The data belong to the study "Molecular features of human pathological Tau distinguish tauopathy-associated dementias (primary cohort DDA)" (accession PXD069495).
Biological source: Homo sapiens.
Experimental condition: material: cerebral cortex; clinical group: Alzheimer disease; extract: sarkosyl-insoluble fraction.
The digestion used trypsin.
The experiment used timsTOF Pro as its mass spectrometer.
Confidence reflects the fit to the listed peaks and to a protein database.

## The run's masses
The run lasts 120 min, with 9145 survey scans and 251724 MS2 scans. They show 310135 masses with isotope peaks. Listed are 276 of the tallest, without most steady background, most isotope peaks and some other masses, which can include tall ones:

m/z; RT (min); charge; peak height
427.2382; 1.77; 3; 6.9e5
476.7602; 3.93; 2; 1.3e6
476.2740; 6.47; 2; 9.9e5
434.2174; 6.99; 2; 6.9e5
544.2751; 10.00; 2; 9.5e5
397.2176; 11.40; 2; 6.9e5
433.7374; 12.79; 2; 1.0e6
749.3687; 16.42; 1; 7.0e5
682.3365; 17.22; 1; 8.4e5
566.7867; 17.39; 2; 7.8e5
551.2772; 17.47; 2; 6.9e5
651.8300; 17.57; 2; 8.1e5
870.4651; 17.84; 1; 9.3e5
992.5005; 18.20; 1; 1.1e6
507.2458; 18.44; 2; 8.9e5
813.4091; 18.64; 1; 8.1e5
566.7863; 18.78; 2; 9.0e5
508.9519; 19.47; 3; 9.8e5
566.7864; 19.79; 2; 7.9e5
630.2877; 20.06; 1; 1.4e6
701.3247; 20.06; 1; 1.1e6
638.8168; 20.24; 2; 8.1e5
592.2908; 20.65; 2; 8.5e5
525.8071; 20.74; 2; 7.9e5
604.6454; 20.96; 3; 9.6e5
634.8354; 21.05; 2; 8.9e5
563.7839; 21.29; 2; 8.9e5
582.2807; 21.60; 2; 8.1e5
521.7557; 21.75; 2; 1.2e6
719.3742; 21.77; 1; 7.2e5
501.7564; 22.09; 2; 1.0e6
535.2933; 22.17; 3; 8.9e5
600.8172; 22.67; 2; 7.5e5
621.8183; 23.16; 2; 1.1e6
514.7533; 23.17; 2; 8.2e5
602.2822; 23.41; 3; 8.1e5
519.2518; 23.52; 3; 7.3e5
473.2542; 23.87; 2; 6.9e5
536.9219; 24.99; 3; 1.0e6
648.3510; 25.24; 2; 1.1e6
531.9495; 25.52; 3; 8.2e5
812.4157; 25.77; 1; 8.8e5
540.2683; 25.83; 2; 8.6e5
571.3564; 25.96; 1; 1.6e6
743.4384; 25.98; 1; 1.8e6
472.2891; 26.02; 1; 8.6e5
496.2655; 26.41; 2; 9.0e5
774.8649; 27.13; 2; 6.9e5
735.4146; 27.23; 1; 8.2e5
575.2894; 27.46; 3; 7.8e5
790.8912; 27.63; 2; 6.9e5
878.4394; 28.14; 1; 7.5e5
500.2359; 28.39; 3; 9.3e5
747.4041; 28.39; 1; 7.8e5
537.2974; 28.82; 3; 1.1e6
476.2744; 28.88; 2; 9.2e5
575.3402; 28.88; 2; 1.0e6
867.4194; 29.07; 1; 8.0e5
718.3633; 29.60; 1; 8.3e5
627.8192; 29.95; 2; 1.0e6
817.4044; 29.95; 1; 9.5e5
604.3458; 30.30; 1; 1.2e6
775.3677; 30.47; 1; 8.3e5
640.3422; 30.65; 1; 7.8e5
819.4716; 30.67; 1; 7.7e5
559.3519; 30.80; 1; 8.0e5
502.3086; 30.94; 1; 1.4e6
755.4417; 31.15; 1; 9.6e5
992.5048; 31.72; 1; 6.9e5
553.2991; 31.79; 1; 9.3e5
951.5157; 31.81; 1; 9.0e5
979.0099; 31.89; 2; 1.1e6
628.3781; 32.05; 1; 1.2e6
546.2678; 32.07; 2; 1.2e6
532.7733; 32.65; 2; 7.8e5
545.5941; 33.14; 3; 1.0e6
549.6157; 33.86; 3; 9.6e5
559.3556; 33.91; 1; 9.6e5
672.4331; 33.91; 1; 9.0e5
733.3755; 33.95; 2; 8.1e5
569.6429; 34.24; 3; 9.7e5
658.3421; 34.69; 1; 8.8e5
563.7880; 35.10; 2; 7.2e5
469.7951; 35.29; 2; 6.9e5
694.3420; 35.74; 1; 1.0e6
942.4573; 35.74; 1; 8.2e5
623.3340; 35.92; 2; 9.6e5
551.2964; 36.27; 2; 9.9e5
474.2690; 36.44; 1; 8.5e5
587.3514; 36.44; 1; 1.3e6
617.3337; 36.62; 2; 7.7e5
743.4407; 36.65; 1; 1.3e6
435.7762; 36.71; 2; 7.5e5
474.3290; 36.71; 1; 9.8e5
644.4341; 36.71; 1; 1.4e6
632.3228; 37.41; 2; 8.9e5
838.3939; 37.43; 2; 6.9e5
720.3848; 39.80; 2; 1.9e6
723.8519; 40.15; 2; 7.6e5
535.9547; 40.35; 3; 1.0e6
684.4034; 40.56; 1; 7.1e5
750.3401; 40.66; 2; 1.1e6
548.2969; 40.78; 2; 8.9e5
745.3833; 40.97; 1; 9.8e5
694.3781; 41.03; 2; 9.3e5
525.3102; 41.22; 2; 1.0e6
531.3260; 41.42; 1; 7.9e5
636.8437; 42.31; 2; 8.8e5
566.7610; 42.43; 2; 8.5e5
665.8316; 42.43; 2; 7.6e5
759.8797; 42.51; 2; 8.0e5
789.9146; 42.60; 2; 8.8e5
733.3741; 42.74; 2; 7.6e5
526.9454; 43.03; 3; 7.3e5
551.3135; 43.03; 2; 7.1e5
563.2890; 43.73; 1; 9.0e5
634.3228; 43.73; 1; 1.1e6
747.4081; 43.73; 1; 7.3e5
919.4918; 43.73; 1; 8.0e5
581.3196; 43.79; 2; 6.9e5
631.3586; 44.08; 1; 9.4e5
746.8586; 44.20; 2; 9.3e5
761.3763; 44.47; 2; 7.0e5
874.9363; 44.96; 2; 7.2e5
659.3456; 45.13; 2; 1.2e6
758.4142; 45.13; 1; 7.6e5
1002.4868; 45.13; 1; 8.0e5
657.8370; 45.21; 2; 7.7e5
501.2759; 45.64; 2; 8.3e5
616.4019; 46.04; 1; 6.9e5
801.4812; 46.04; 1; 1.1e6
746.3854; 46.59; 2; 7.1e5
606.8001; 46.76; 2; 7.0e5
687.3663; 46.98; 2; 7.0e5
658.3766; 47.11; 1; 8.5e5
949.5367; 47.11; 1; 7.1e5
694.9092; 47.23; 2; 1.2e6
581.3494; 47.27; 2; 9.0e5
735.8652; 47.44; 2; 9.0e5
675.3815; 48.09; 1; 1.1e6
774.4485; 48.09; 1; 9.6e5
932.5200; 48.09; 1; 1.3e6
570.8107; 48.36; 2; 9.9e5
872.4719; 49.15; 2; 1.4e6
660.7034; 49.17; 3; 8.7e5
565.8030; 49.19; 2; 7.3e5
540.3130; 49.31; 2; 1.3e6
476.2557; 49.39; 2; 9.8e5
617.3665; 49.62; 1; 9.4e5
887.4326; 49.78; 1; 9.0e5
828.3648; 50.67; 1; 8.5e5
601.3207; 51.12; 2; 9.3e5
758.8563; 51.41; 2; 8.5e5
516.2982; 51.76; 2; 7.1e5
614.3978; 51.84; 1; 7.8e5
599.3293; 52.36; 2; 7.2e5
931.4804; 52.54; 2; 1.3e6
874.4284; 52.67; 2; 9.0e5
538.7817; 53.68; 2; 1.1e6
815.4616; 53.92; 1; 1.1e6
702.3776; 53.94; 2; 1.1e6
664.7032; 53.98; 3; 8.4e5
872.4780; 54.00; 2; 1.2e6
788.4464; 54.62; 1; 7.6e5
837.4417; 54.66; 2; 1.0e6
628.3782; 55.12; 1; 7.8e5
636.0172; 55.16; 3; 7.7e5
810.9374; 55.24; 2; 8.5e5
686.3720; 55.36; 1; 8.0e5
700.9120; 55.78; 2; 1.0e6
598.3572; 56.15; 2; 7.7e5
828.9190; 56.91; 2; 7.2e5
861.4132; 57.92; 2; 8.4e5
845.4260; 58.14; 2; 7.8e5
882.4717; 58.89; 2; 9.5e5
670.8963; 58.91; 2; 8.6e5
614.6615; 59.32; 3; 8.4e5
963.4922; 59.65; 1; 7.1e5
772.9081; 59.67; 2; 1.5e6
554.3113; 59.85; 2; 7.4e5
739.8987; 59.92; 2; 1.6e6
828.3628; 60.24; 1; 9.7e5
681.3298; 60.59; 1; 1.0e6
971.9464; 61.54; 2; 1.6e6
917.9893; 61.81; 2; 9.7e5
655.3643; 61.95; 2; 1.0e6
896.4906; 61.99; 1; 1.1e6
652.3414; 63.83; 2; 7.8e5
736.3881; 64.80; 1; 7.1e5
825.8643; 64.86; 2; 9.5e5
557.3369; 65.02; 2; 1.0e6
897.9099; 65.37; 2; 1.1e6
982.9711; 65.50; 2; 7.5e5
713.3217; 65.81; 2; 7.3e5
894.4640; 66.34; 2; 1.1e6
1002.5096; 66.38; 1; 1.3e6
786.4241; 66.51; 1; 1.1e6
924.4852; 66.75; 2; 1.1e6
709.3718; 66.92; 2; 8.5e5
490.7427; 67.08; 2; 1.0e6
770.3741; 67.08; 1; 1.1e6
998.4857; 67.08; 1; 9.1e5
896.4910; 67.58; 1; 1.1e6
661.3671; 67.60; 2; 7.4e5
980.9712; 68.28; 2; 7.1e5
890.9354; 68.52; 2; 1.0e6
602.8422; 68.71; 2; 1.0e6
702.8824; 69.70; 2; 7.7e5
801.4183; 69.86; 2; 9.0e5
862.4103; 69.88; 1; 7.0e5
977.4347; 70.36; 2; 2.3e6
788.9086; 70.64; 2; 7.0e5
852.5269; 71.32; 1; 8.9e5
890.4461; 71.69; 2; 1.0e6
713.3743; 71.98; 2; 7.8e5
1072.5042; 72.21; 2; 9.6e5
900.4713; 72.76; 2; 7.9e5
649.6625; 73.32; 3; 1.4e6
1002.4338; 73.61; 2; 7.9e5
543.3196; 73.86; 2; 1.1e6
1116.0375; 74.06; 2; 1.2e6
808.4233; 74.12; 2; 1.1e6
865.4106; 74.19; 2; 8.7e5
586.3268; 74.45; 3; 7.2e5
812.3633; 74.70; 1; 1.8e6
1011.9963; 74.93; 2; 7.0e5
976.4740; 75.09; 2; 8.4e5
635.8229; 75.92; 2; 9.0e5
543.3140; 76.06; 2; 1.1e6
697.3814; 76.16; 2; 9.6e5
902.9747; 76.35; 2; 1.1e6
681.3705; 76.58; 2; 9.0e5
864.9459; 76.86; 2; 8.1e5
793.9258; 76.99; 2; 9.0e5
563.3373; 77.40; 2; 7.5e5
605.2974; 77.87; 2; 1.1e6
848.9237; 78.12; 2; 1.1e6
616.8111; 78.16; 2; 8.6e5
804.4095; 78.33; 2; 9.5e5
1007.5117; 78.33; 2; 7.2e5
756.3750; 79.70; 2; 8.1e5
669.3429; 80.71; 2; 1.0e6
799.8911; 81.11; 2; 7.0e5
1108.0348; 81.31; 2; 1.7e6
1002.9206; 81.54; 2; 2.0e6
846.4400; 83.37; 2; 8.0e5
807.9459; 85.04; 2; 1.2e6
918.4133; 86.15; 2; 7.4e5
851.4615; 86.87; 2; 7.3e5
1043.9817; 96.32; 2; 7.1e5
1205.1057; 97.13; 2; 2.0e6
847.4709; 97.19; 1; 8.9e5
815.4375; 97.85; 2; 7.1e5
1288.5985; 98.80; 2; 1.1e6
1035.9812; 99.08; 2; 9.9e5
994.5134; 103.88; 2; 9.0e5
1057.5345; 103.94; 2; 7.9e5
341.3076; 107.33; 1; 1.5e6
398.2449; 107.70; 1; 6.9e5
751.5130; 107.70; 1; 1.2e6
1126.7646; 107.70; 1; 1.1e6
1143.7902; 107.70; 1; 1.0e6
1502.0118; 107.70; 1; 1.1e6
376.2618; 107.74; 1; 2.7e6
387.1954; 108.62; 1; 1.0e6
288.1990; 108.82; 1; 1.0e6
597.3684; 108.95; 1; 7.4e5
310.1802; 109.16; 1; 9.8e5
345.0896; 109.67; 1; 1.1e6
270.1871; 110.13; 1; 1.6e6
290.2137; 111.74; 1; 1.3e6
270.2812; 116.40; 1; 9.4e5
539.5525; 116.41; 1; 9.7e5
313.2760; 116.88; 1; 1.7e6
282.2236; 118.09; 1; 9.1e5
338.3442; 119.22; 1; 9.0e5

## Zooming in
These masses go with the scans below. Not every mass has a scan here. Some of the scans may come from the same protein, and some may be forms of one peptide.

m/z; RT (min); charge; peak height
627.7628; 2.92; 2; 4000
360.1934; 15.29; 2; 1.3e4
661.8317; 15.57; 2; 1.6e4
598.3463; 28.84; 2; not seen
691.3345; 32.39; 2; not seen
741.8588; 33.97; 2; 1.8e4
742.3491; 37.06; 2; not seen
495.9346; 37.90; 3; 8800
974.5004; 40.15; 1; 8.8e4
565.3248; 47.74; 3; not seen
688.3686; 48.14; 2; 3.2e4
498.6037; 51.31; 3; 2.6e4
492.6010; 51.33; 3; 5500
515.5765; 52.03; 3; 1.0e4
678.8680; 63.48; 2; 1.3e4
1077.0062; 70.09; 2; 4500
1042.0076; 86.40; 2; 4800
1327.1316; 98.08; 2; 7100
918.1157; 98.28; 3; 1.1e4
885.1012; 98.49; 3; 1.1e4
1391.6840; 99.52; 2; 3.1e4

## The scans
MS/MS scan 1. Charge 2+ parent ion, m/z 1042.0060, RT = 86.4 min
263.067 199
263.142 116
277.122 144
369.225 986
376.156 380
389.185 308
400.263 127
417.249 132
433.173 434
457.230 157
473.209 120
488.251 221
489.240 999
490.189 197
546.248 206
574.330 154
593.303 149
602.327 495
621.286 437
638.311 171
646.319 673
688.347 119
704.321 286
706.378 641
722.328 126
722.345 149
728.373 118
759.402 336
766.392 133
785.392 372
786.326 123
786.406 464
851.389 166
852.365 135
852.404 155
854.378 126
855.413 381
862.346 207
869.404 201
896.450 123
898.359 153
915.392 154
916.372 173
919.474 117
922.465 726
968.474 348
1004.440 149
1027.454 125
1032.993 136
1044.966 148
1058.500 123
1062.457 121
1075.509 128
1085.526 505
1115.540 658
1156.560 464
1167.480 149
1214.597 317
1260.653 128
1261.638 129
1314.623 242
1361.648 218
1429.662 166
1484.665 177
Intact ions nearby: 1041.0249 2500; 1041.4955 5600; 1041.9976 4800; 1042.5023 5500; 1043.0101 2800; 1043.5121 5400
Matches:
  YETNLTFVGC[Propionamide]VGMLDPPR (0.90)
Protein: Sarcoplasmic/endoplasmic reticulum calcium ATPase 2 (ATP2A2, P16615)
Peak annotations: [(369.23, "y3"), (728.37, "y6"), (785.39, "y7"), (1058.50, "y9"), (1115.54, "y10"), (1214.60, "y11"), (1361.65, "y12"), (621.29, "b5"), (722.33, "b6"), (869.40, "b7"), (968.47, "b8"), (376.16, "b3-18"), (490.19, "b4-18"), (704.32, "b6-18"), (851.39, "b7-18"), (852.37, "b7-17"), (1032.99, "p-18(2+)")]

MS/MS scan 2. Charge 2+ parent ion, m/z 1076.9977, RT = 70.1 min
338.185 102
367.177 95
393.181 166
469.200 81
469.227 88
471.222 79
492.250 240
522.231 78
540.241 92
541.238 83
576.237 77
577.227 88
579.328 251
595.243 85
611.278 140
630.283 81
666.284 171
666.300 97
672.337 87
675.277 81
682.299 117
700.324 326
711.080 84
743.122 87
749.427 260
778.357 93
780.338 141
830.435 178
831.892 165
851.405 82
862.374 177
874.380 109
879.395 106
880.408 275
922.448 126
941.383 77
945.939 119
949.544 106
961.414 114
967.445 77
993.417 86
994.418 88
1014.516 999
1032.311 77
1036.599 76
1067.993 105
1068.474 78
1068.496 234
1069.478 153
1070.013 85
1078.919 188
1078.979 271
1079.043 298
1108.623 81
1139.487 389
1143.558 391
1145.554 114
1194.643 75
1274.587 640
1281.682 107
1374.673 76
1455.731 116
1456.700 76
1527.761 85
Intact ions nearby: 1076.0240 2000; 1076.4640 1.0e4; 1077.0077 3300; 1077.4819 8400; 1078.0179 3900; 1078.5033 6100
Matches:
  TYQVC[Propionamide]NVMEPSQNNWLR (0.99)
Protein: Ephrin type-A receptor 4 (EPHA4, P54764)
Peak annotations: [(830.44, "y6"), (1014.52, "y8"), (1143.56, "y9"), (1274.59, "y10"), (393.18, "b3"), (492.25, "b4"), (666.28, "b5"), (780.34, "b6"), (879.40, "b7"), (1139.49, "b9"), (862.37, "b7-17"), (993.42, "b8-17"), (1067.99, "p-18(2+)"), (1068.50, "p-17(2+)"), (541.24, "int(PSQNN)"), (994.42, "b8-17 iso1")]

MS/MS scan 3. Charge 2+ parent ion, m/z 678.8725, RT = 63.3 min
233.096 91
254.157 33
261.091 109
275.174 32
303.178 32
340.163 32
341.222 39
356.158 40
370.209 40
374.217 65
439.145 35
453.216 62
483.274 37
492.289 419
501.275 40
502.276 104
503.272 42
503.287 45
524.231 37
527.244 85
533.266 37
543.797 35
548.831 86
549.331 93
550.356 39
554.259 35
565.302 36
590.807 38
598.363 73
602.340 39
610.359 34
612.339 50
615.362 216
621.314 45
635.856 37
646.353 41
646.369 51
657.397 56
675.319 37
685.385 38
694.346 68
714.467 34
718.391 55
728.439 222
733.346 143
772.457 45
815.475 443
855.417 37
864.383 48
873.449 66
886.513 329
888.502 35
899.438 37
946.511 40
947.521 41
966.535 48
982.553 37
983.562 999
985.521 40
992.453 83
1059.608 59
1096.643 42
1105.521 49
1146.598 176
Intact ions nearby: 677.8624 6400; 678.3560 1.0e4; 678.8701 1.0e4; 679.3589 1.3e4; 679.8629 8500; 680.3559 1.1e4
Matches:
  EMLPASLIQAQR (0.99)
Protein: 6-phosphogluconate dehydrogenase, decarboxylating (PGD, P52209)
Peak annotations: [(303.18, "y2"), (374.22, "y3"), (502.28, "y4"), (615.36, "y5"), (728.44, "y6"), (815.48, "y7"), (886.51, "y8"), (983.56, "y9"), (492.29, "y9(2+)"), (1096.64, "y10"), (548.83, "y10(2+)"), (261.09, "b2"), (966.54, "y9-17"), (483.27, "y9-18(2+)"), (356.16, "b3-18"), (453.22, "b4-18"), (233.10, "a2"), (610.36, "int(PASLIQ)"), (549.33, "y10(2+) iso1")]

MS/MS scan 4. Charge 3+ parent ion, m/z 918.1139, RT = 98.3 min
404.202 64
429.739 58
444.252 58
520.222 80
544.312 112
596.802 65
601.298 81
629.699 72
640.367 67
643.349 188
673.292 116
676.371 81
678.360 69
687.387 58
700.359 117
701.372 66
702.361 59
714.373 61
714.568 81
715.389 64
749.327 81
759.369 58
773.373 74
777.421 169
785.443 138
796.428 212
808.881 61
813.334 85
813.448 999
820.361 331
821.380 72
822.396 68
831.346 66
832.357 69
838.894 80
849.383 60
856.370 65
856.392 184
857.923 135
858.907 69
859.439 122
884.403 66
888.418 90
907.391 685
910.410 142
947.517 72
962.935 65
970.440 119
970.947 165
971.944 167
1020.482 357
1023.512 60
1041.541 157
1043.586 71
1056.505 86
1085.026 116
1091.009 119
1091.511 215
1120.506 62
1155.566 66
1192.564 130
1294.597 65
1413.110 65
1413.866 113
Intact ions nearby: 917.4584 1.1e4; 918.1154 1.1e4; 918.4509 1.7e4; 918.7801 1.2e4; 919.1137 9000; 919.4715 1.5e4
Matches:
  VSTGVQAGIPMPC[Propionamide]FTTALSFYDGYR (0.99)
Protein: 6-phosphogluconate dehydrogenase, decarboxylating (PGD, P52209)
Peak annotations: [(673.29, "y5"), (820.36, "y6"), (907.39, "y7"), (1020.48, "y8"), (1091.51, "y9"), (1192.56, "y10"), (856.39, "y14(2+)"), (970.44, "y16(2+)"), (1091.01, "y19(2+)"), (822.40, "y22(3+)"), (643.35, "b7"), (700.36, "b8"), (813.45, "b9"), (1041.54, "b11"), (796.43, "b9-17"), (520.22, "int(PC[Propionamide]FT)"), (970.95, "y16(2+) iso1")]

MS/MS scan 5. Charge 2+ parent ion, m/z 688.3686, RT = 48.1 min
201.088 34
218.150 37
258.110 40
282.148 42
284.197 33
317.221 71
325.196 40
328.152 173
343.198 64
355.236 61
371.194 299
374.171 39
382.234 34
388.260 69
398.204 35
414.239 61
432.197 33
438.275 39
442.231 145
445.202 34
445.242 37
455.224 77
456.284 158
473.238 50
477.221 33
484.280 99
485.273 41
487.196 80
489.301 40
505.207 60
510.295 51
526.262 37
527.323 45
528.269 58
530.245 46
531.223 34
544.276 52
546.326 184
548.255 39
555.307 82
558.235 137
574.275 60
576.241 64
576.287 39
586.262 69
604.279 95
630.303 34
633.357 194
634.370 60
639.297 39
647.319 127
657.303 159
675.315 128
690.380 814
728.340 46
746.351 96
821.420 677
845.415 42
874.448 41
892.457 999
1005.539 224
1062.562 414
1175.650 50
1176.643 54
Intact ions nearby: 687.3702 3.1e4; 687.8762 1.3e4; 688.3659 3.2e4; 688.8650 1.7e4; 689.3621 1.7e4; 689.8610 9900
Matches:
  AEIGIAMGSGTAVAK (0.99)
Protein: Sarcoplasmic/endoplasmic reticulum calcium ATPase 2 (ATP2A2, P16615) (or a close relative)
Peak annotations: [(218.15, "y2"), (317.22, "y3"), (388.26, "y4"), (489.30, "y5"), (546.33, "y6"), (633.36, "y7"), (690.38, "y8"), (821.42, "y9"), (892.46, "y10"), (1005.54, "y11"), (1062.56, "y12"), (1175.65, "y13"), (201.09, "b2"), (371.19, "b4"), (484.28, "b5"), (874.45, "y10-18"), (343.20, "a4"), (456.28, "a5"), (284.20, "int(IGI)"), (355.24, "int(IGIA)"), (1176.64, "y13 iso1")]

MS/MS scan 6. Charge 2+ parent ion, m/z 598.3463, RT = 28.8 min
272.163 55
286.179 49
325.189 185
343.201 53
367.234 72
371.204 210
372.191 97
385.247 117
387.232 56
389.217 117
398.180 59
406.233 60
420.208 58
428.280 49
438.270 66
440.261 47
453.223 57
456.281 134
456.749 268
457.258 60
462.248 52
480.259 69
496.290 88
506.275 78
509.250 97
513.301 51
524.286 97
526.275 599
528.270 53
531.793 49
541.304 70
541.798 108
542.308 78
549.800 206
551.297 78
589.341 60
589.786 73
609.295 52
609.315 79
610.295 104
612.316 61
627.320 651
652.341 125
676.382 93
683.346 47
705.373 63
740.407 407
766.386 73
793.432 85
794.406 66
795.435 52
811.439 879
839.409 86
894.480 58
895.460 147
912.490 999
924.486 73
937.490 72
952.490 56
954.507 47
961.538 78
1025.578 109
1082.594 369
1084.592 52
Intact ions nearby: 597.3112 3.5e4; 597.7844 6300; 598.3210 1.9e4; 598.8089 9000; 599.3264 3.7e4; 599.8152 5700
Matches:
  IGITAITHQNK (0.99)
Protein: Ephrin type-A receptor 4 (EPHA4, P54764)
Peak annotations: [(389.22, "y3"), (526.28, "y4"), (627.32, "y5"), (740.41, "y6"), (811.44, "y7"), (912.49, "y8"), (456.75, "y8(2+)"), (1025.58, "y9"), (1082.59, "y10"), (541.80, "y10(2+)"), (385.25, "b4"), (456.28, "b5"), (371.20, "y3-18"), (372.19, "y3-17"), (509.25, "y4-17"), (609.32, "y5-18"), (610.30, "y5-17"), (793.43, "y7-18"), (794.41, "y7-17"), (894.48, "y8-18"), (895.46, "y8-17"), (367.23, "b4-18"), (438.27, "b5-18"), (589.34, "p-18(2+)"), (480.26, "int(ITHQ)")]

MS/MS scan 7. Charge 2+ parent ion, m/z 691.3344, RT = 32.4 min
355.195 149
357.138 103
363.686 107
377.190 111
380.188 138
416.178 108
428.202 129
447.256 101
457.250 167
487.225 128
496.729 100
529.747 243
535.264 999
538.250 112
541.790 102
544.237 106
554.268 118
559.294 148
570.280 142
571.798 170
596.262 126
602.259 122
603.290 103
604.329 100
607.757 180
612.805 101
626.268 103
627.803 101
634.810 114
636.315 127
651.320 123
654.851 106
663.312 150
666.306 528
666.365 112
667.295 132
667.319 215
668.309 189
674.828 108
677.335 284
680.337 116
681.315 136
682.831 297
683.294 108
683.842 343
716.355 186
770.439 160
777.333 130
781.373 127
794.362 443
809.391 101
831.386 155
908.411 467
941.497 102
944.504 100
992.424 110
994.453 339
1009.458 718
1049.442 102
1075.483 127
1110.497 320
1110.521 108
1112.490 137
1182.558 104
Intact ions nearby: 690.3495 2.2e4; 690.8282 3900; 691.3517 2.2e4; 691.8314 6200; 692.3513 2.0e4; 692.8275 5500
Matches:
  GTLTTNQMSVC[Propionamide]R (0.99)
Protein: Sarcoplasmic/endoplasmic reticulum calcium ATPase 2 (ATP2A2, P16615) (or a close relative)
Peak annotations: [(535.26, "y4"), (666.31, "y5"), (794.36, "y6"), (908.41, "y7"), (1009.46, "y8"), (1110.50, "y9"), (716.36, "b7"), (777.33, "y6-17"), (992.42, "y8-17"), (603.29, "y10-18(2+)"), (355.20, "b4-18"), (570.28, "b6-18")]

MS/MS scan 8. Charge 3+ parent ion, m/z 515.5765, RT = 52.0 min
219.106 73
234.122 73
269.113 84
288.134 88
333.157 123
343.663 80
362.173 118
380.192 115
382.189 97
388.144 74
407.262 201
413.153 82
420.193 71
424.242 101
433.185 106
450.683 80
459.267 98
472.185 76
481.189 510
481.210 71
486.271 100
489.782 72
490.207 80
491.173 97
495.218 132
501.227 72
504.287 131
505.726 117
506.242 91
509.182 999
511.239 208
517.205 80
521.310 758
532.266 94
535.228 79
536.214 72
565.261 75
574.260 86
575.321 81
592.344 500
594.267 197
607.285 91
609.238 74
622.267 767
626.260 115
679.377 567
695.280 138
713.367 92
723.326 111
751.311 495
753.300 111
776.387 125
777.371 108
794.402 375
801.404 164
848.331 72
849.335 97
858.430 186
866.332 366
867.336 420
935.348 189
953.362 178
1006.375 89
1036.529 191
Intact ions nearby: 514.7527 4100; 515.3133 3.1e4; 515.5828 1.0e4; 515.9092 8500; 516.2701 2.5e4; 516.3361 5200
Matches:
  [Glu->pyro-Glu]-EEMHLEDSANFIK (0.60)
Protein: Sarcoplasmic/endoplasmic reticulum calcium ATPase 2 (ATP2A2, P16615), if the peptide is right
Peak annotations: [(407.26, "y3"), (521.31, "y4"), (592.34, "y5"), (679.38, "y6"), (794.40, "y7"), (1036.53, "y9"), (509.18, "b4"), (622.27, "b5"), (751.31, "b6"), (866.33, "b7"), (953.36, "b8"), (504.29, "y4-17"), (575.32, "y5-17"), (776.39, "y7-18"), (777.37, "y7-17"), (491.17, "b4-18"), (848.33, "b7-18"), (935.35, "b8-18"), (481.19, "a4"), (594.27, "a5"), (333.16, "int(ANF)"), (380.19, "int(HLE)"), (382.19, "int(MHL)"), (388.14, "int(DSAN)"), (495.22, "int(HLED)")]

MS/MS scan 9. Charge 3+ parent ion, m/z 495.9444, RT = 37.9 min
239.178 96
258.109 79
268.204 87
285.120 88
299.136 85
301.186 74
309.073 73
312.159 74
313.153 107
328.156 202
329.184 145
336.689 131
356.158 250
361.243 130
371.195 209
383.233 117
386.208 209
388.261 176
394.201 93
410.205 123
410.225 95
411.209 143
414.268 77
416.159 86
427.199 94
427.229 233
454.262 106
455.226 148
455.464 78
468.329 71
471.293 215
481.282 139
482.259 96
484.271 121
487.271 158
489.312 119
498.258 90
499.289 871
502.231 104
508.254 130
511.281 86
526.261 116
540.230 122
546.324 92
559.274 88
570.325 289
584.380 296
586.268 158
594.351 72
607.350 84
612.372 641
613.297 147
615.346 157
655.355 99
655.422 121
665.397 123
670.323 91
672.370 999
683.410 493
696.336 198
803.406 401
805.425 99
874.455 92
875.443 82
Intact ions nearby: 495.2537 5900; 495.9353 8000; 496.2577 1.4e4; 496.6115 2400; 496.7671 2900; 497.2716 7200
Relative to scan 5, the neutral mass is about 110.09 Da heavier. The peaks in common include scan 5's y4, y5 and y6.
Matches:
  KAEIGIAMGS[Dehydrated]GTAVAK (0.75)
  KAEIGIAMGSGT[Dehydrated]AVAK (0.15)
These differ only in where the modification sits.
Protein: Sarcoplasmic/endoplasmic reticulum calcium ATPase 2 (ATP2A2, P16615) (or a close relative)
Peak annotations for the first candidate: [(388.26, "y4"), (489.31, "y5"), (546.32, "y6"), (615.35, "y7"), (672.37, "y8"), (336.69, "y8(2+)"), (803.41, "y9"), (874.46, "y10"), (329.18, "b3"), (499.29, "b5"), (612.37, "b6"), (683.41, "b7"), (471.29, "y5-18"), (570.33, "y13-18(2+)"), (312.16, "b3-17"), (481.28, "b5-18"), (482.26, "b5-17"), (665.40, "b7-18"), (427.23, "b9-18(2+)"), (301.19, "a3"), (584.38, "a6"), (285.12, "int(GS[Dehydrated]GT)"), (299.14, "int(S[Dehydrated]GTA)"), (371.20, "int(AEIG)")]

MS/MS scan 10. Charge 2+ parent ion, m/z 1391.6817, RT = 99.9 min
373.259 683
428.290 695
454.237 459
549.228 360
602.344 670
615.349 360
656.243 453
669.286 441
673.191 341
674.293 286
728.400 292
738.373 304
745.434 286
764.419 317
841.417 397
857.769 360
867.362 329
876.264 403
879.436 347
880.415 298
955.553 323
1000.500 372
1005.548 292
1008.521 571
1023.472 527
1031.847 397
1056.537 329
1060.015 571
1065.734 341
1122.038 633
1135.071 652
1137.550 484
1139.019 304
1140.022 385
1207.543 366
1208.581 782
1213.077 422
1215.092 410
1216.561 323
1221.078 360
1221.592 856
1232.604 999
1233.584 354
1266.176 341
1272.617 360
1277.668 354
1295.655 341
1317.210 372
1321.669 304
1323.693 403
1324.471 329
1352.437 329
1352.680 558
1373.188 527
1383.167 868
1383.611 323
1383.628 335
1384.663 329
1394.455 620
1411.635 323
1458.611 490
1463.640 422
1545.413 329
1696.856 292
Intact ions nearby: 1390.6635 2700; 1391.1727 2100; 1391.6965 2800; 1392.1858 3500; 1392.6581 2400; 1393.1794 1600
Matches: no confident match

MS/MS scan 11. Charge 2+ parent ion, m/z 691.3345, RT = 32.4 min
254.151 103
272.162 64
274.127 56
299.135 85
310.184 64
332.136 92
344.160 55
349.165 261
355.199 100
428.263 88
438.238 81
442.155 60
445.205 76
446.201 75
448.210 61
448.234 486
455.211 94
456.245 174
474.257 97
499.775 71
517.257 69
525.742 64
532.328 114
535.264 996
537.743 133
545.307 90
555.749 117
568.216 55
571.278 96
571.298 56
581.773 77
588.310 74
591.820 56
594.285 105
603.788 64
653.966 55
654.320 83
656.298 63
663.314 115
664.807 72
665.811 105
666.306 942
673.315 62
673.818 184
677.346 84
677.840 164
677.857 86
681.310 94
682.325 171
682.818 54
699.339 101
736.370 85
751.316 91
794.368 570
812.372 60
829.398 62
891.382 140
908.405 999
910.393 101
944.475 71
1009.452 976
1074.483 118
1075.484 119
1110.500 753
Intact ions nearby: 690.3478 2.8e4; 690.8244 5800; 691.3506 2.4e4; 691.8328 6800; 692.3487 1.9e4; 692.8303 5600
The same precursor as scan 7 and at about the same time. The peaks in common include that scan's y4, y5, y6, y7, y8 and y9.
Matches:
  GTLTTNQMSVC[Propionamide]R (0.99)
Protein: Sarcoplasmic/endoplasmic reticulum calcium ATPase 2 (ATP2A2, P16615) (or a close relative)
Peak annotations: [(349.17, "y2"), (448.23, "y3"), (535.26, "y4"), (666.31, "y5"), (794.37, "y6"), (908.41, "y7"), (1009.45, "y8"), (1110.50, "y9"), (555.75, "y9(2+)"), (272.16, "b3"), (474.26, "b5"), (588.31, "b6"), (332.14, "y2-17"), (517.26, "y4-18"), (891.38, "y7-17"), (446.20, "y7-17(2+)"), (603.79, "y10-17(2+)"), (654.32, "y11-17(2+)"), (254.15, "b3-18"), (355.20, "b4-18"), (456.25, "b5-18"), (571.28, "b6-17"), (699.34, "b7-17"), (829.40, "b8-18"), (682.33, "p-18(2+)"), (682.82, "p-17(2+)"), (445.21, "int(TTNQ)")]

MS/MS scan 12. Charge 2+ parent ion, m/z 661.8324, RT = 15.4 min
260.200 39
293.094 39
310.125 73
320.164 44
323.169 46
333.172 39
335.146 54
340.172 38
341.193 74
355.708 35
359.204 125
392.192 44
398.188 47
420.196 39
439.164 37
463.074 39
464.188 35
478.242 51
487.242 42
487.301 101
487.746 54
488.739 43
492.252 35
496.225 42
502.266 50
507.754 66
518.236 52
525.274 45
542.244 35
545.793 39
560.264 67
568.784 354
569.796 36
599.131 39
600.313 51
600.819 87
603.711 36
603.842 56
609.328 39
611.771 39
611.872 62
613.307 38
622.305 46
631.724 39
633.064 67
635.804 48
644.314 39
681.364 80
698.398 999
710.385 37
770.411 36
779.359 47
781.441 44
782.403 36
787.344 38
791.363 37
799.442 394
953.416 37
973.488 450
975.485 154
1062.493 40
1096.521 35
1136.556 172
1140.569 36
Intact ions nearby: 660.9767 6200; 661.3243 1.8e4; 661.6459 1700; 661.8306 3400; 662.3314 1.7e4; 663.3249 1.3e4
Matches:
  SVYC[Propionamide]TPNKPSR (0.99)
Protein: Sarcoplasmic/endoplasmic reticulum calcium ATPase 2 (ATP2A2, P16615)
Peak annotations: [(359.20, "y3"), (487.30, "y4"), (698.40, "y6"), (799.44, "y7"), (973.49, "y8"), (487.24, "y8(2+)"), (1136.56, "y9"), (568.78, "y9(2+)"), (341.19, "y3-18"), (681.36, "y6-17"), (781.44, "y7-18"), (478.24, "y8-18(2+)"), (560.26, "y9-17(2+)"), (439.16, "int(YC[Propionamide]T)")]

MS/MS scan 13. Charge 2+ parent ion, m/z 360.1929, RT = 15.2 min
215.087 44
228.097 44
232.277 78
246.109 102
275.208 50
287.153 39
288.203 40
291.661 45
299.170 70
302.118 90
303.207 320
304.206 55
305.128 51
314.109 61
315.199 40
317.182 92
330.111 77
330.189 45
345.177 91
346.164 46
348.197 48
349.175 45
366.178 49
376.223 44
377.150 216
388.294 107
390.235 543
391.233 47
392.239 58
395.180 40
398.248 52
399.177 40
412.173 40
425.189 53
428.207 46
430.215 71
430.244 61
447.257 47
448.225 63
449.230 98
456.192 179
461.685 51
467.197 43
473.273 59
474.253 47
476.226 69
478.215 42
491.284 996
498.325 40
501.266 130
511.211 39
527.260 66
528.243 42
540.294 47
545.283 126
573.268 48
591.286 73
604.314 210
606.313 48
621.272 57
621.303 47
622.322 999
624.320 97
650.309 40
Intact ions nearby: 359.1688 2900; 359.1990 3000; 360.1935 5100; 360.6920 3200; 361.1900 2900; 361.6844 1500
Matches:
  PMTSGVK (0.99)
Protein: Sarcoplasmic/endoplasmic reticulum calcium ATPase 2 (ATP2A2, P16615)
Peak annotations: [(303.21, "y3"), (390.24, "y4"), (491.28, "y5"), (622.32, "y6"), (573.27, "b6"), (473.27, "y5-18"), (474.25, "y5-17"), (604.31, "y6-18"), (399.18, "b4-18"), (456.19, "b5-18"), (228.10, "int(TSG-18)"), (246.11, "int(TSG)"), (345.18, "int(TSGV)"), (377.15, "int(MTSG)")]

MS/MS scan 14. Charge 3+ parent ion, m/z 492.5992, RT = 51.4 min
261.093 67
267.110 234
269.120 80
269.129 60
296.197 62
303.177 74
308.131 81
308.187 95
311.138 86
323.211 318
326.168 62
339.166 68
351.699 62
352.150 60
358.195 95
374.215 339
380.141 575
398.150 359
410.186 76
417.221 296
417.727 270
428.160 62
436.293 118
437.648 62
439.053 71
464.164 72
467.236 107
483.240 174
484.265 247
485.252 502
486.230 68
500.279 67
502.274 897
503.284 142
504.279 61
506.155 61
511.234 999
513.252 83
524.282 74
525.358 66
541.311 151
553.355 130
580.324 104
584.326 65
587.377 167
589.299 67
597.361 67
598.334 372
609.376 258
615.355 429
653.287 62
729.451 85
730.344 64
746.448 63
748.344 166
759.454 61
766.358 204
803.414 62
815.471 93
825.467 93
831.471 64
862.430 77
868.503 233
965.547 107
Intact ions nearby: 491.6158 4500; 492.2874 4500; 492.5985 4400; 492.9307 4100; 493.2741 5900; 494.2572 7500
Relative to scan 3, this peptide measures about 119.05 Da heavier. Shared peaks include scan 3's y2, y3, y4 and y5.
Matches:
  HEMLPAS[Dehydrated]LIQAQR (0.70)
Protein: 6-phosphogluconate dehydrogenase, decarboxylating (PGD, P52209), if the peptide is right
Peak annotations: [(303.18, "y2"), (374.22, "y3"), (502.27, "y4"), (615.36, "y5"), (308.19, "y5(2+)"), (868.50, "y8"), (965.55, "y9"), (267.11, "b2"), (398.15, "b3"), (511.23, "b4"), (748.34, "b7"), (484.27, "y4-18"), (485.25, "y4-17"), (598.33, "y5-17"), (380.14, "b3-18"), (730.34, "b7-18"), (483.24, "a4"), (261.09, "int(EM)"), (296.20, "int(S[Dehydrated]LI)")]

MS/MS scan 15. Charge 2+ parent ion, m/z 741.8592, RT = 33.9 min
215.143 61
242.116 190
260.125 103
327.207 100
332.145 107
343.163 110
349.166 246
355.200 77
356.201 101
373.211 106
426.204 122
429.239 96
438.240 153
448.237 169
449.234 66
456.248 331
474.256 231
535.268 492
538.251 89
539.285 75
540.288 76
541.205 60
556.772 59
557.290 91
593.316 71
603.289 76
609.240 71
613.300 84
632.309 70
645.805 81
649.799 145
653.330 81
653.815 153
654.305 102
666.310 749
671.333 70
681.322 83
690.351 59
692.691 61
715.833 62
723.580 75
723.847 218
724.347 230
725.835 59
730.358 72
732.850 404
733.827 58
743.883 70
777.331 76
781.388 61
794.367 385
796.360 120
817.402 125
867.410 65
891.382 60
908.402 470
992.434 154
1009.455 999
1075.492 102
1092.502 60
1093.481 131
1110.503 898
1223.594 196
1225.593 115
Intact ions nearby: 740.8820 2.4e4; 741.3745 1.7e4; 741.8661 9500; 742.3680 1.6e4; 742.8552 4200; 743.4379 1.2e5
Against scan 11, the neutral mass is about 101.05 Da heavier. Shared peaks include scan 11's y2, y3, y4, y5, y6, y7, y8 and y9. Moved by the same mass: scan 11's b3 to 373.21 (b4 here).
Matches:
  TGTLTTNQMSVC[Propionamide]R (0.99)
Protein: Sarcoplasmic/endoplasmic reticulum calcium ATPase 2 (ATP2A2, P16615) (or a close relative)
Peak annotations: [(349.17, "y2"), (448.24, "y3"), (535.27, "y4"), (666.31, "y5"), (794.37, "y6"), (908.40, "y7"), (1009.46, "y8"), (1110.50, "y9"), (1223.59, "y10"), (260.13, "b3"), (373.21, "b4"), (474.26, "b5"), (817.40, "b8"), (332.15, "y2-17"), (777.33, "y6-17"), (891.38, "y7-17"), (992.43, "y8-17"), (1092.50, "y9-18"), (1093.48, "y9-17"), (603.29, "y10-18(2+)"), (653.82, "y11-18(2+)"), (654.31, "y11-17(2+)"), (242.12, "b3-18"), (355.20, "b4-18"), (456.25, "b5-18"), (557.29, "b6-18"), (671.33, "b7-18"), (732.85, "p-18(2+)")]

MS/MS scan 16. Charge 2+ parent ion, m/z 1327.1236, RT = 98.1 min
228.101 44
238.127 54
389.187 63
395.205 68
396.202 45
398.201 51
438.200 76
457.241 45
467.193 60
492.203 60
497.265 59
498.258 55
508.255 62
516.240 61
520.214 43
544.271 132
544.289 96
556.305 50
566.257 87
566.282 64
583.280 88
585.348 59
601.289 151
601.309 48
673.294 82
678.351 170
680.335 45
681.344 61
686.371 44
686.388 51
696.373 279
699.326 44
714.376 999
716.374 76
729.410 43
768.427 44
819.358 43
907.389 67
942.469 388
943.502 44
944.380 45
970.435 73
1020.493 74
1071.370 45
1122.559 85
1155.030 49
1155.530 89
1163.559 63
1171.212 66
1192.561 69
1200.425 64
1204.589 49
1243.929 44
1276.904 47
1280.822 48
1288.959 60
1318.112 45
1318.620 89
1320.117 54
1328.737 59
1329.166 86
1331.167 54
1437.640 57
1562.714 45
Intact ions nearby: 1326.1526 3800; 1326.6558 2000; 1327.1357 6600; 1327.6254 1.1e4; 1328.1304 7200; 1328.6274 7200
Against scan 4, the neutral mass is about 99.09 Da lighter. Shared peaks include scan 4's y5, y7, y10 and y16(2+). Shifted by that mass: scan 4's b7 to 544.27 (b6 here), b9 to 714.38 (b8 here), b11 to 942.47 (b10 here).
Matches:
  STGVQAGIPMPC[Propionamide]FTTALSFYDGYR (0.99)
Protein: 6-phosphogluconate dehydrogenase, decarboxylating (PGD, P52209)
Peak annotations: [(395.21, "y3"), (673.29, "y5"), (907.39, "y7"), (1192.56, "y10"), (970.44, "y16(2+)"), (1155.03, "y20(2+)"), (1204.59, "y21(2+)"), (544.27, "b6"), (601.29, "b7"), (714.38, "b8"), (942.47, "b10"), (1562.71, "b15"), (228.10, "b3-18"), (583.28, "b7-18"), (696.37, "b8-18"), (1318.11, "p-18(2+)"), (1318.62, "p-17(2+)"), (1155.53, "y20(2+) iso1")]

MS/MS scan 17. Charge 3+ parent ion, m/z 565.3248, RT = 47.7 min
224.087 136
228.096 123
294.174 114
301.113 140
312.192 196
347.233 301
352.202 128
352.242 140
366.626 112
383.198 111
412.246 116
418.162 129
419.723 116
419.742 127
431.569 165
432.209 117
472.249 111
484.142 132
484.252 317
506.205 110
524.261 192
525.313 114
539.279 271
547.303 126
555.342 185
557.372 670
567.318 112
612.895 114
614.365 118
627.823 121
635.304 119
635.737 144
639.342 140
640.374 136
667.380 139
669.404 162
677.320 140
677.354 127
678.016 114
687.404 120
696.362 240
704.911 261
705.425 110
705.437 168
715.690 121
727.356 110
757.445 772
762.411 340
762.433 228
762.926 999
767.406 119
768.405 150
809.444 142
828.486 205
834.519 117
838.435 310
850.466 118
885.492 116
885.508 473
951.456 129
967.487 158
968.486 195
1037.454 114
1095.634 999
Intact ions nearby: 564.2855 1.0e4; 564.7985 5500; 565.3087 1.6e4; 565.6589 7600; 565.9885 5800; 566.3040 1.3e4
Matches:
  GLN[Deamidated]GQKPLGAAEPITVK (0.98)
Protein: ELAV-like protein 3 (ELAVL3, Q14576)
Peak annotations: [(347.23, "y3"), (557.37, "y5"), (757.45, "y7"), (828.49, "y8"), (885.51, "y9"), (1095.63, "y11"), (704.91, "y14(2+)"), (762.43, "y15(2+)"), (696.36, "b7"), (809.44, "b8"), (301.11, "int(N[Deamidated]GQ)"), (312.19, "int(PIT)")]

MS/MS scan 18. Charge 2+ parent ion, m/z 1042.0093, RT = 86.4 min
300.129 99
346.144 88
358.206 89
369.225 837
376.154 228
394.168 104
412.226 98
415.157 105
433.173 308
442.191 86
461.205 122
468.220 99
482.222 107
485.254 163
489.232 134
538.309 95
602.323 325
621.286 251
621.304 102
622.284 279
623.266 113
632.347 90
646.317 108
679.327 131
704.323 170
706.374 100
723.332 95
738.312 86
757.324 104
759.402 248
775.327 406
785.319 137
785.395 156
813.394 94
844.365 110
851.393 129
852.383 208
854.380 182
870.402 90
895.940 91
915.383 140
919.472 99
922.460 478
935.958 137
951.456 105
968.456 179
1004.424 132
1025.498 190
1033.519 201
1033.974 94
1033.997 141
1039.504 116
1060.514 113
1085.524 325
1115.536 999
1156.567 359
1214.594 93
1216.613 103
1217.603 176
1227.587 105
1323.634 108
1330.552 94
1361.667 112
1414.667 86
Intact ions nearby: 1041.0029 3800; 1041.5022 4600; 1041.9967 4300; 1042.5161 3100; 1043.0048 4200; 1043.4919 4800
The same precursor as scan 1 and at about the same time. Recurring here: scan 1's b5, b8, y3, y7, y10, y11 and y12.
Matches:
  YETNLTFVGC[Propionamide]VGMLDPPR (0.99)
Protein: Sarcoplasmic/endoplasmic reticulum calcium ATPase 2 (ATP2A2, P16615)
Peak annotations: [(369.23, "y3"), (785.40, "y7"), (1115.54, "y10"), (1214.59, "y11"), (1361.67, "y12"), (895.94, "y16(2+)"), (394.17, "b3"), (621.29, "b5"), (968.46, "b8"), (1025.50, "b9"), (376.15, "b3-18"), (704.32, "b6-18"), (851.39, "b7-18"), (852.38, "b7-17"), (951.46, "b8-17")]

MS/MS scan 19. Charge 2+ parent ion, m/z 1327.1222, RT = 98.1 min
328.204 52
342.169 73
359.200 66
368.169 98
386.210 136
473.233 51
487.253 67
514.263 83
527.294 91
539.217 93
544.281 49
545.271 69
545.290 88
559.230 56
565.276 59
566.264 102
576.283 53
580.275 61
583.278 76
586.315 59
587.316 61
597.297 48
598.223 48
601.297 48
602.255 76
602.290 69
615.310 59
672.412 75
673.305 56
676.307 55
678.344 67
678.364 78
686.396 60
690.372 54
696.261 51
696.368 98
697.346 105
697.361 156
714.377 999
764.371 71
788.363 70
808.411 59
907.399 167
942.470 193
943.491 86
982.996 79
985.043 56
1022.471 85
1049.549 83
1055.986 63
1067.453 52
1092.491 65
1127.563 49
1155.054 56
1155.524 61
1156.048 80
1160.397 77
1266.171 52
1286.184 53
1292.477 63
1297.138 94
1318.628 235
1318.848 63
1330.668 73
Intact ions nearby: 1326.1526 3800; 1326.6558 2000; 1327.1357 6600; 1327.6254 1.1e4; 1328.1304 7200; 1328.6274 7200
The same precursor as scan 16 and at about the same time. Shared peaks include that scan's b6, b7, b8, b10, y5, y7 and y20(2+).
Matches:
  STGVQAGIPMPC[Propionamide]FTTALSFYDGYR (0.75)
Protein: 6-phosphogluconate dehydrogenase, decarboxylating (PGD, P52209), if the peptide is right
Peak annotations: [(673.31, "y5"), (907.40, "y7"), (1155.05, "y20(2+)"), (473.23, "b5"), (544.28, "b6"), (601.30, "b7"), (714.38, "b8"), (942.47, "b10"), (583.28, "b7-18"), (696.37, "b8-18"), (697.35, "b8-17"), (1318.63, "p-17(2+)")]

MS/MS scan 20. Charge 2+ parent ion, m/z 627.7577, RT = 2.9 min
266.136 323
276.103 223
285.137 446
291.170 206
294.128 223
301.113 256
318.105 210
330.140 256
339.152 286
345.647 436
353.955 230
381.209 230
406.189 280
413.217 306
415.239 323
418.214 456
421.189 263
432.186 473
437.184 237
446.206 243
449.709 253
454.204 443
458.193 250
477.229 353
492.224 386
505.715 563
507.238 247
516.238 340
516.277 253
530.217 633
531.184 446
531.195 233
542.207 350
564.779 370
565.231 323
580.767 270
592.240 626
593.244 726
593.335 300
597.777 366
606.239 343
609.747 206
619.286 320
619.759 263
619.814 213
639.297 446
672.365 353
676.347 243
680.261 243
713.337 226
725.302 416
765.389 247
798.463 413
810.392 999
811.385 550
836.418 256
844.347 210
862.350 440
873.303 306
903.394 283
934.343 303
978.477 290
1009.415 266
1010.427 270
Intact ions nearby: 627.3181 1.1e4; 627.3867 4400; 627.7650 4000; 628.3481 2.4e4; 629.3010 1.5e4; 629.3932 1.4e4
Matches:
  AC[Propionamide]FHC[Propionamide]ETC[Propionamide]K (0.90)
Protein: LIM and SH3 domain protein 1 (LASP1, Q14847)
Peak annotations: [(725.30, "y5"), (862.35, "y6"), (1009.42, "y7"), (592.24, "y8(2+)"), (530.22, "b4"), (934.34, "b7"), (844.35, "y6-18"), (1010.43, "y7 iso1")]

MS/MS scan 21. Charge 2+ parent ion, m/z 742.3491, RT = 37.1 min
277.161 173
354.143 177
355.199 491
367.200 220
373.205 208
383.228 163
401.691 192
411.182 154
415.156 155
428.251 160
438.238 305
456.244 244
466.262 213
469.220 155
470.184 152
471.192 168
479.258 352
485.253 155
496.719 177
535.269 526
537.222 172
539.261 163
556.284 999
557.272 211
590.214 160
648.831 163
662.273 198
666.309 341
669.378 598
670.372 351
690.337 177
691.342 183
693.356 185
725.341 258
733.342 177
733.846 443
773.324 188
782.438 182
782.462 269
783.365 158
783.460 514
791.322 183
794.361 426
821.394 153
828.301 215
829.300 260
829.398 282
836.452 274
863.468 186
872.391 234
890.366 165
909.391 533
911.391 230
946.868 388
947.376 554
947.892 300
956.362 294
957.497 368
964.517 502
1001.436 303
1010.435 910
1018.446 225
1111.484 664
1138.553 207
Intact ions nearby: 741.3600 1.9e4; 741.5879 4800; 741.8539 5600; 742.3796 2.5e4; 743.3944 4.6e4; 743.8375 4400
Compared with scan 15, this peptide measures about 0.98 Da heavier. The peaks in common include scan 15's b4, y4, y5 and y6. Shifted by that mass: that scan's y7 to 909.39, y8 to 1010.44, y9 to 1111.48.
Matches:
  TGTLTTN[Deamidated]QMSVC[Propionamide]R (0.99)
Protein: Sarcoplasmic/endoplasmic reticulum calcium ATPase 2 (ATP2A2, P16615) (or a close relative)
Peak annotations: [(535.27, "y4"), (666.31, "y5"), (794.36, "y6"), (909.39, "y7"), (1010.44, "y8"), (1111.48, "y9"), (373.21, "b4"), (690.34, "b7"), (496.72, "y8-18(2+)"), (355.20, "b4-18"), (456.24, "b5-18"), (1018.45, "b10-18"), (733.34, "p-18(2+)"), (733.85, "p-17(2+)")]

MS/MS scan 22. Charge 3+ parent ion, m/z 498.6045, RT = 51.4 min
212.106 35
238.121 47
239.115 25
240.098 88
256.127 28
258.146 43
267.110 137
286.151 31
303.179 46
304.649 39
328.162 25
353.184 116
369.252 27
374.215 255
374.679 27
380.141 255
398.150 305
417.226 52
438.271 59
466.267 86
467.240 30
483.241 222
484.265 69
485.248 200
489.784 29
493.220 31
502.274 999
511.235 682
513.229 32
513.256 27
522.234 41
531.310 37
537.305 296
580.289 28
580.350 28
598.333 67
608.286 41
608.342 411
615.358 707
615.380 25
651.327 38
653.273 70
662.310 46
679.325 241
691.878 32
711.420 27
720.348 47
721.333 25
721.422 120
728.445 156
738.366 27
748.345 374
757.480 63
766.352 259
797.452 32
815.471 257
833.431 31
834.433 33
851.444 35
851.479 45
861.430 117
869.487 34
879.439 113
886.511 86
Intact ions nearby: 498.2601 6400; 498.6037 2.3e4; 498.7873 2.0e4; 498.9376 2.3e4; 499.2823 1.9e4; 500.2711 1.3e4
Compared with scan 3, this peptide measures about 137.06 Da heavier. Recurring here: scan 3's y2, y3, y4, y5, y6, y7 and y8. Moved by the same mass: scan 3's b2 to 398.15 (b3 here).
Matches:
  HEMLPASLIQAQR (0.99)
Protein: 6-phosphogluconate dehydrogenase, decarboxylating (PGD, P52209)
Peak annotations: [(303.18, "y2"), (374.22, "y3"), (502.27, "y4"), (615.36, "y5"), (728.45, "y6"), (815.47, "y7"), (886.51, "y8"), (267.11, "b2"), (398.15, "b3"), (511.24, "b4"), (608.29, "b5"), (304.65, "b5(2+)"), (679.33, "b6"), (766.35, "b7"), (879.44, "b8"), (286.15, "y2-17"), (484.27, "y4-18"), (485.25, "y4-17"), (598.33, "y5-17"), (711.42, "y6-17"), (869.49, "y8-17"), (380.14, "b3-18"), (493.22, "b4-18"), (748.35, "b7-18"), (374.68, "b7-18(2+)"), (861.43, "b8-18"), (239.12, "a2"), (483.24, "a4"), (580.29, "a5"), (651.33, "a6"), (738.37, "a7"), (851.44, "a8"), (328.16, "int(QAQ)")]

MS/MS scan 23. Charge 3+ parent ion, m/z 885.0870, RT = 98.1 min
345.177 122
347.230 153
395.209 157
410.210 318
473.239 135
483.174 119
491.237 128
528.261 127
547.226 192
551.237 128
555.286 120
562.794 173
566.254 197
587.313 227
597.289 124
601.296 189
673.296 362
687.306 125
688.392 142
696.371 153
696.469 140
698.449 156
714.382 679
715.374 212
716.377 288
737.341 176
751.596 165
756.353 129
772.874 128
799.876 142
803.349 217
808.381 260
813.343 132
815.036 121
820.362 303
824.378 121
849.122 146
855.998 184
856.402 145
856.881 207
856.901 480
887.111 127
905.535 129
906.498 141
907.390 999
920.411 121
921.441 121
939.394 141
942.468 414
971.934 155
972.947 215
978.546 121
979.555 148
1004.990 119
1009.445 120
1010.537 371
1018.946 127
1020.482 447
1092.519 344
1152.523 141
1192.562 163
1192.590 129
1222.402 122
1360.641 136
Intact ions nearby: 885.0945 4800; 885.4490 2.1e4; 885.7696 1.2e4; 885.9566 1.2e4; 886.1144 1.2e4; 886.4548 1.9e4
Same neutral mass as scan 16, at another charge and at about the same time. Shared peaks include that scan's b7, b8, b10, y3, y5, y7 and y10.
Matches:
  STGVQAGIPMPC[Propionamide]FTTALSFYDGYR (0.99)
Protein: 6-phosphogluconate dehydrogenase, decarboxylating (PGD, P52209)
Peak annotations: [(395.21, "y3"), (673.30, "y5"), (820.36, "y6"), (907.39, "y7"), (1020.48, "y8"), (1192.56, "y10"), (856.40, "y14(2+)"), (345.18, "b4"), (473.24, "b5"), (601.30, "b7"), (714.38, "b8"), (942.47, "b10"), (1360.64, "b13"), (803.35, "y6-17"), (696.37, "b8-18")]

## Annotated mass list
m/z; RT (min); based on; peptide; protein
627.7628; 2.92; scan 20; AC[Propionamide]FHC[Propionamide]ETC[Propionamide]K; LASP1
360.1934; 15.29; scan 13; PMTSGVK; ATP2A2
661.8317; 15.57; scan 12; SVYC[Propionamide]TPNKPSR; ATP2A2
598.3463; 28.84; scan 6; IGITAITHQNK; EPHA4
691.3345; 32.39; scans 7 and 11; GTLTTNQMSVC[Propionamide]R; ATP2A2 (or a close relative)
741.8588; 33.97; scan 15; TGTLTTNQMSVC[Propionamide]R; ATP2A2 (or a close relative)
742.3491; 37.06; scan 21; TGTLTTN[Deamidated]QMSVC[Propionamide]R; ATP2A2 (or a close relative)
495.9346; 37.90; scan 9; KAEIGIAMGS[Dehydrated]GTAVAK (site uncertain); ATP2A2 (or a close relative)
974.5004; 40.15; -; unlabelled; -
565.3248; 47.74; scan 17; GLN[Deamidated]GQKPLGAAEPITVK; ELAVL3
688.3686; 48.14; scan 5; AEIGIAMGSGTAVAK; ATP2A2 (or a close relative)
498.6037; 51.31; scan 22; HEMLPASLIQAQR; PGD
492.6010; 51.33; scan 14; HEMLPAS[Dehydrated]LIQAQR (uncertain); PGD, if the peptide is right
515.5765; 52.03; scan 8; [Glu->pyro-Glu]-EEMHLEDSANFIK (uncertain); ATP2A2, if the peptide is right
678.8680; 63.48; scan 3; EMLPASLIQAQR; PGD
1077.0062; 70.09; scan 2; TYQVC[Propionamide]NVMEPSQNNWLR; EPHA4
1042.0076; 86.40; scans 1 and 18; YETNLTFVGC[Propionamide]VGMLDPPR; ATP2A2
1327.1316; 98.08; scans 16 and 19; STGVQAGIPMPC[Propionamide]FTTALSFYDGYR; PGD
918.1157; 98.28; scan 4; VSTGVQAGIPMPC[Propionamide]FTTALSFYDGYR; PGD
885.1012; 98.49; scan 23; STGVQAGIPMPC[Propionamide]FTTALSFYDGYR; PGD
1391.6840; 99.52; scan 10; unlabelled; -

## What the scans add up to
- Scans 1, 5, 7, 9, 11, 12, 13, 15, 18 and 21: 7 peptides of Sarcoplasmic/endoplasmic reticulum calcium ATPase 2 (ATP2A2, P16615). These scans cover residues 353-365, 495-505, 535-541, 586-603 and 712-727 of its 1042 residues. 4 of the peptides could also come from a close relative. Scan 8 may belong here too.
- Scans 2 and 6: 2 peptides of Ephrin type-A receptor 4 (EPHA4, P54764). These scans cover residues 69-85 and 954-964 of its 986 residues.
- Scans 3, 4, 16, 22 and 23: 4 peptides of 6-phosphogluconate dehydrogenase, decarboxylating (PGD, P52209). These scans cover residues 410-447 of its 483 residues. Scans 14 and 19 may belong here too.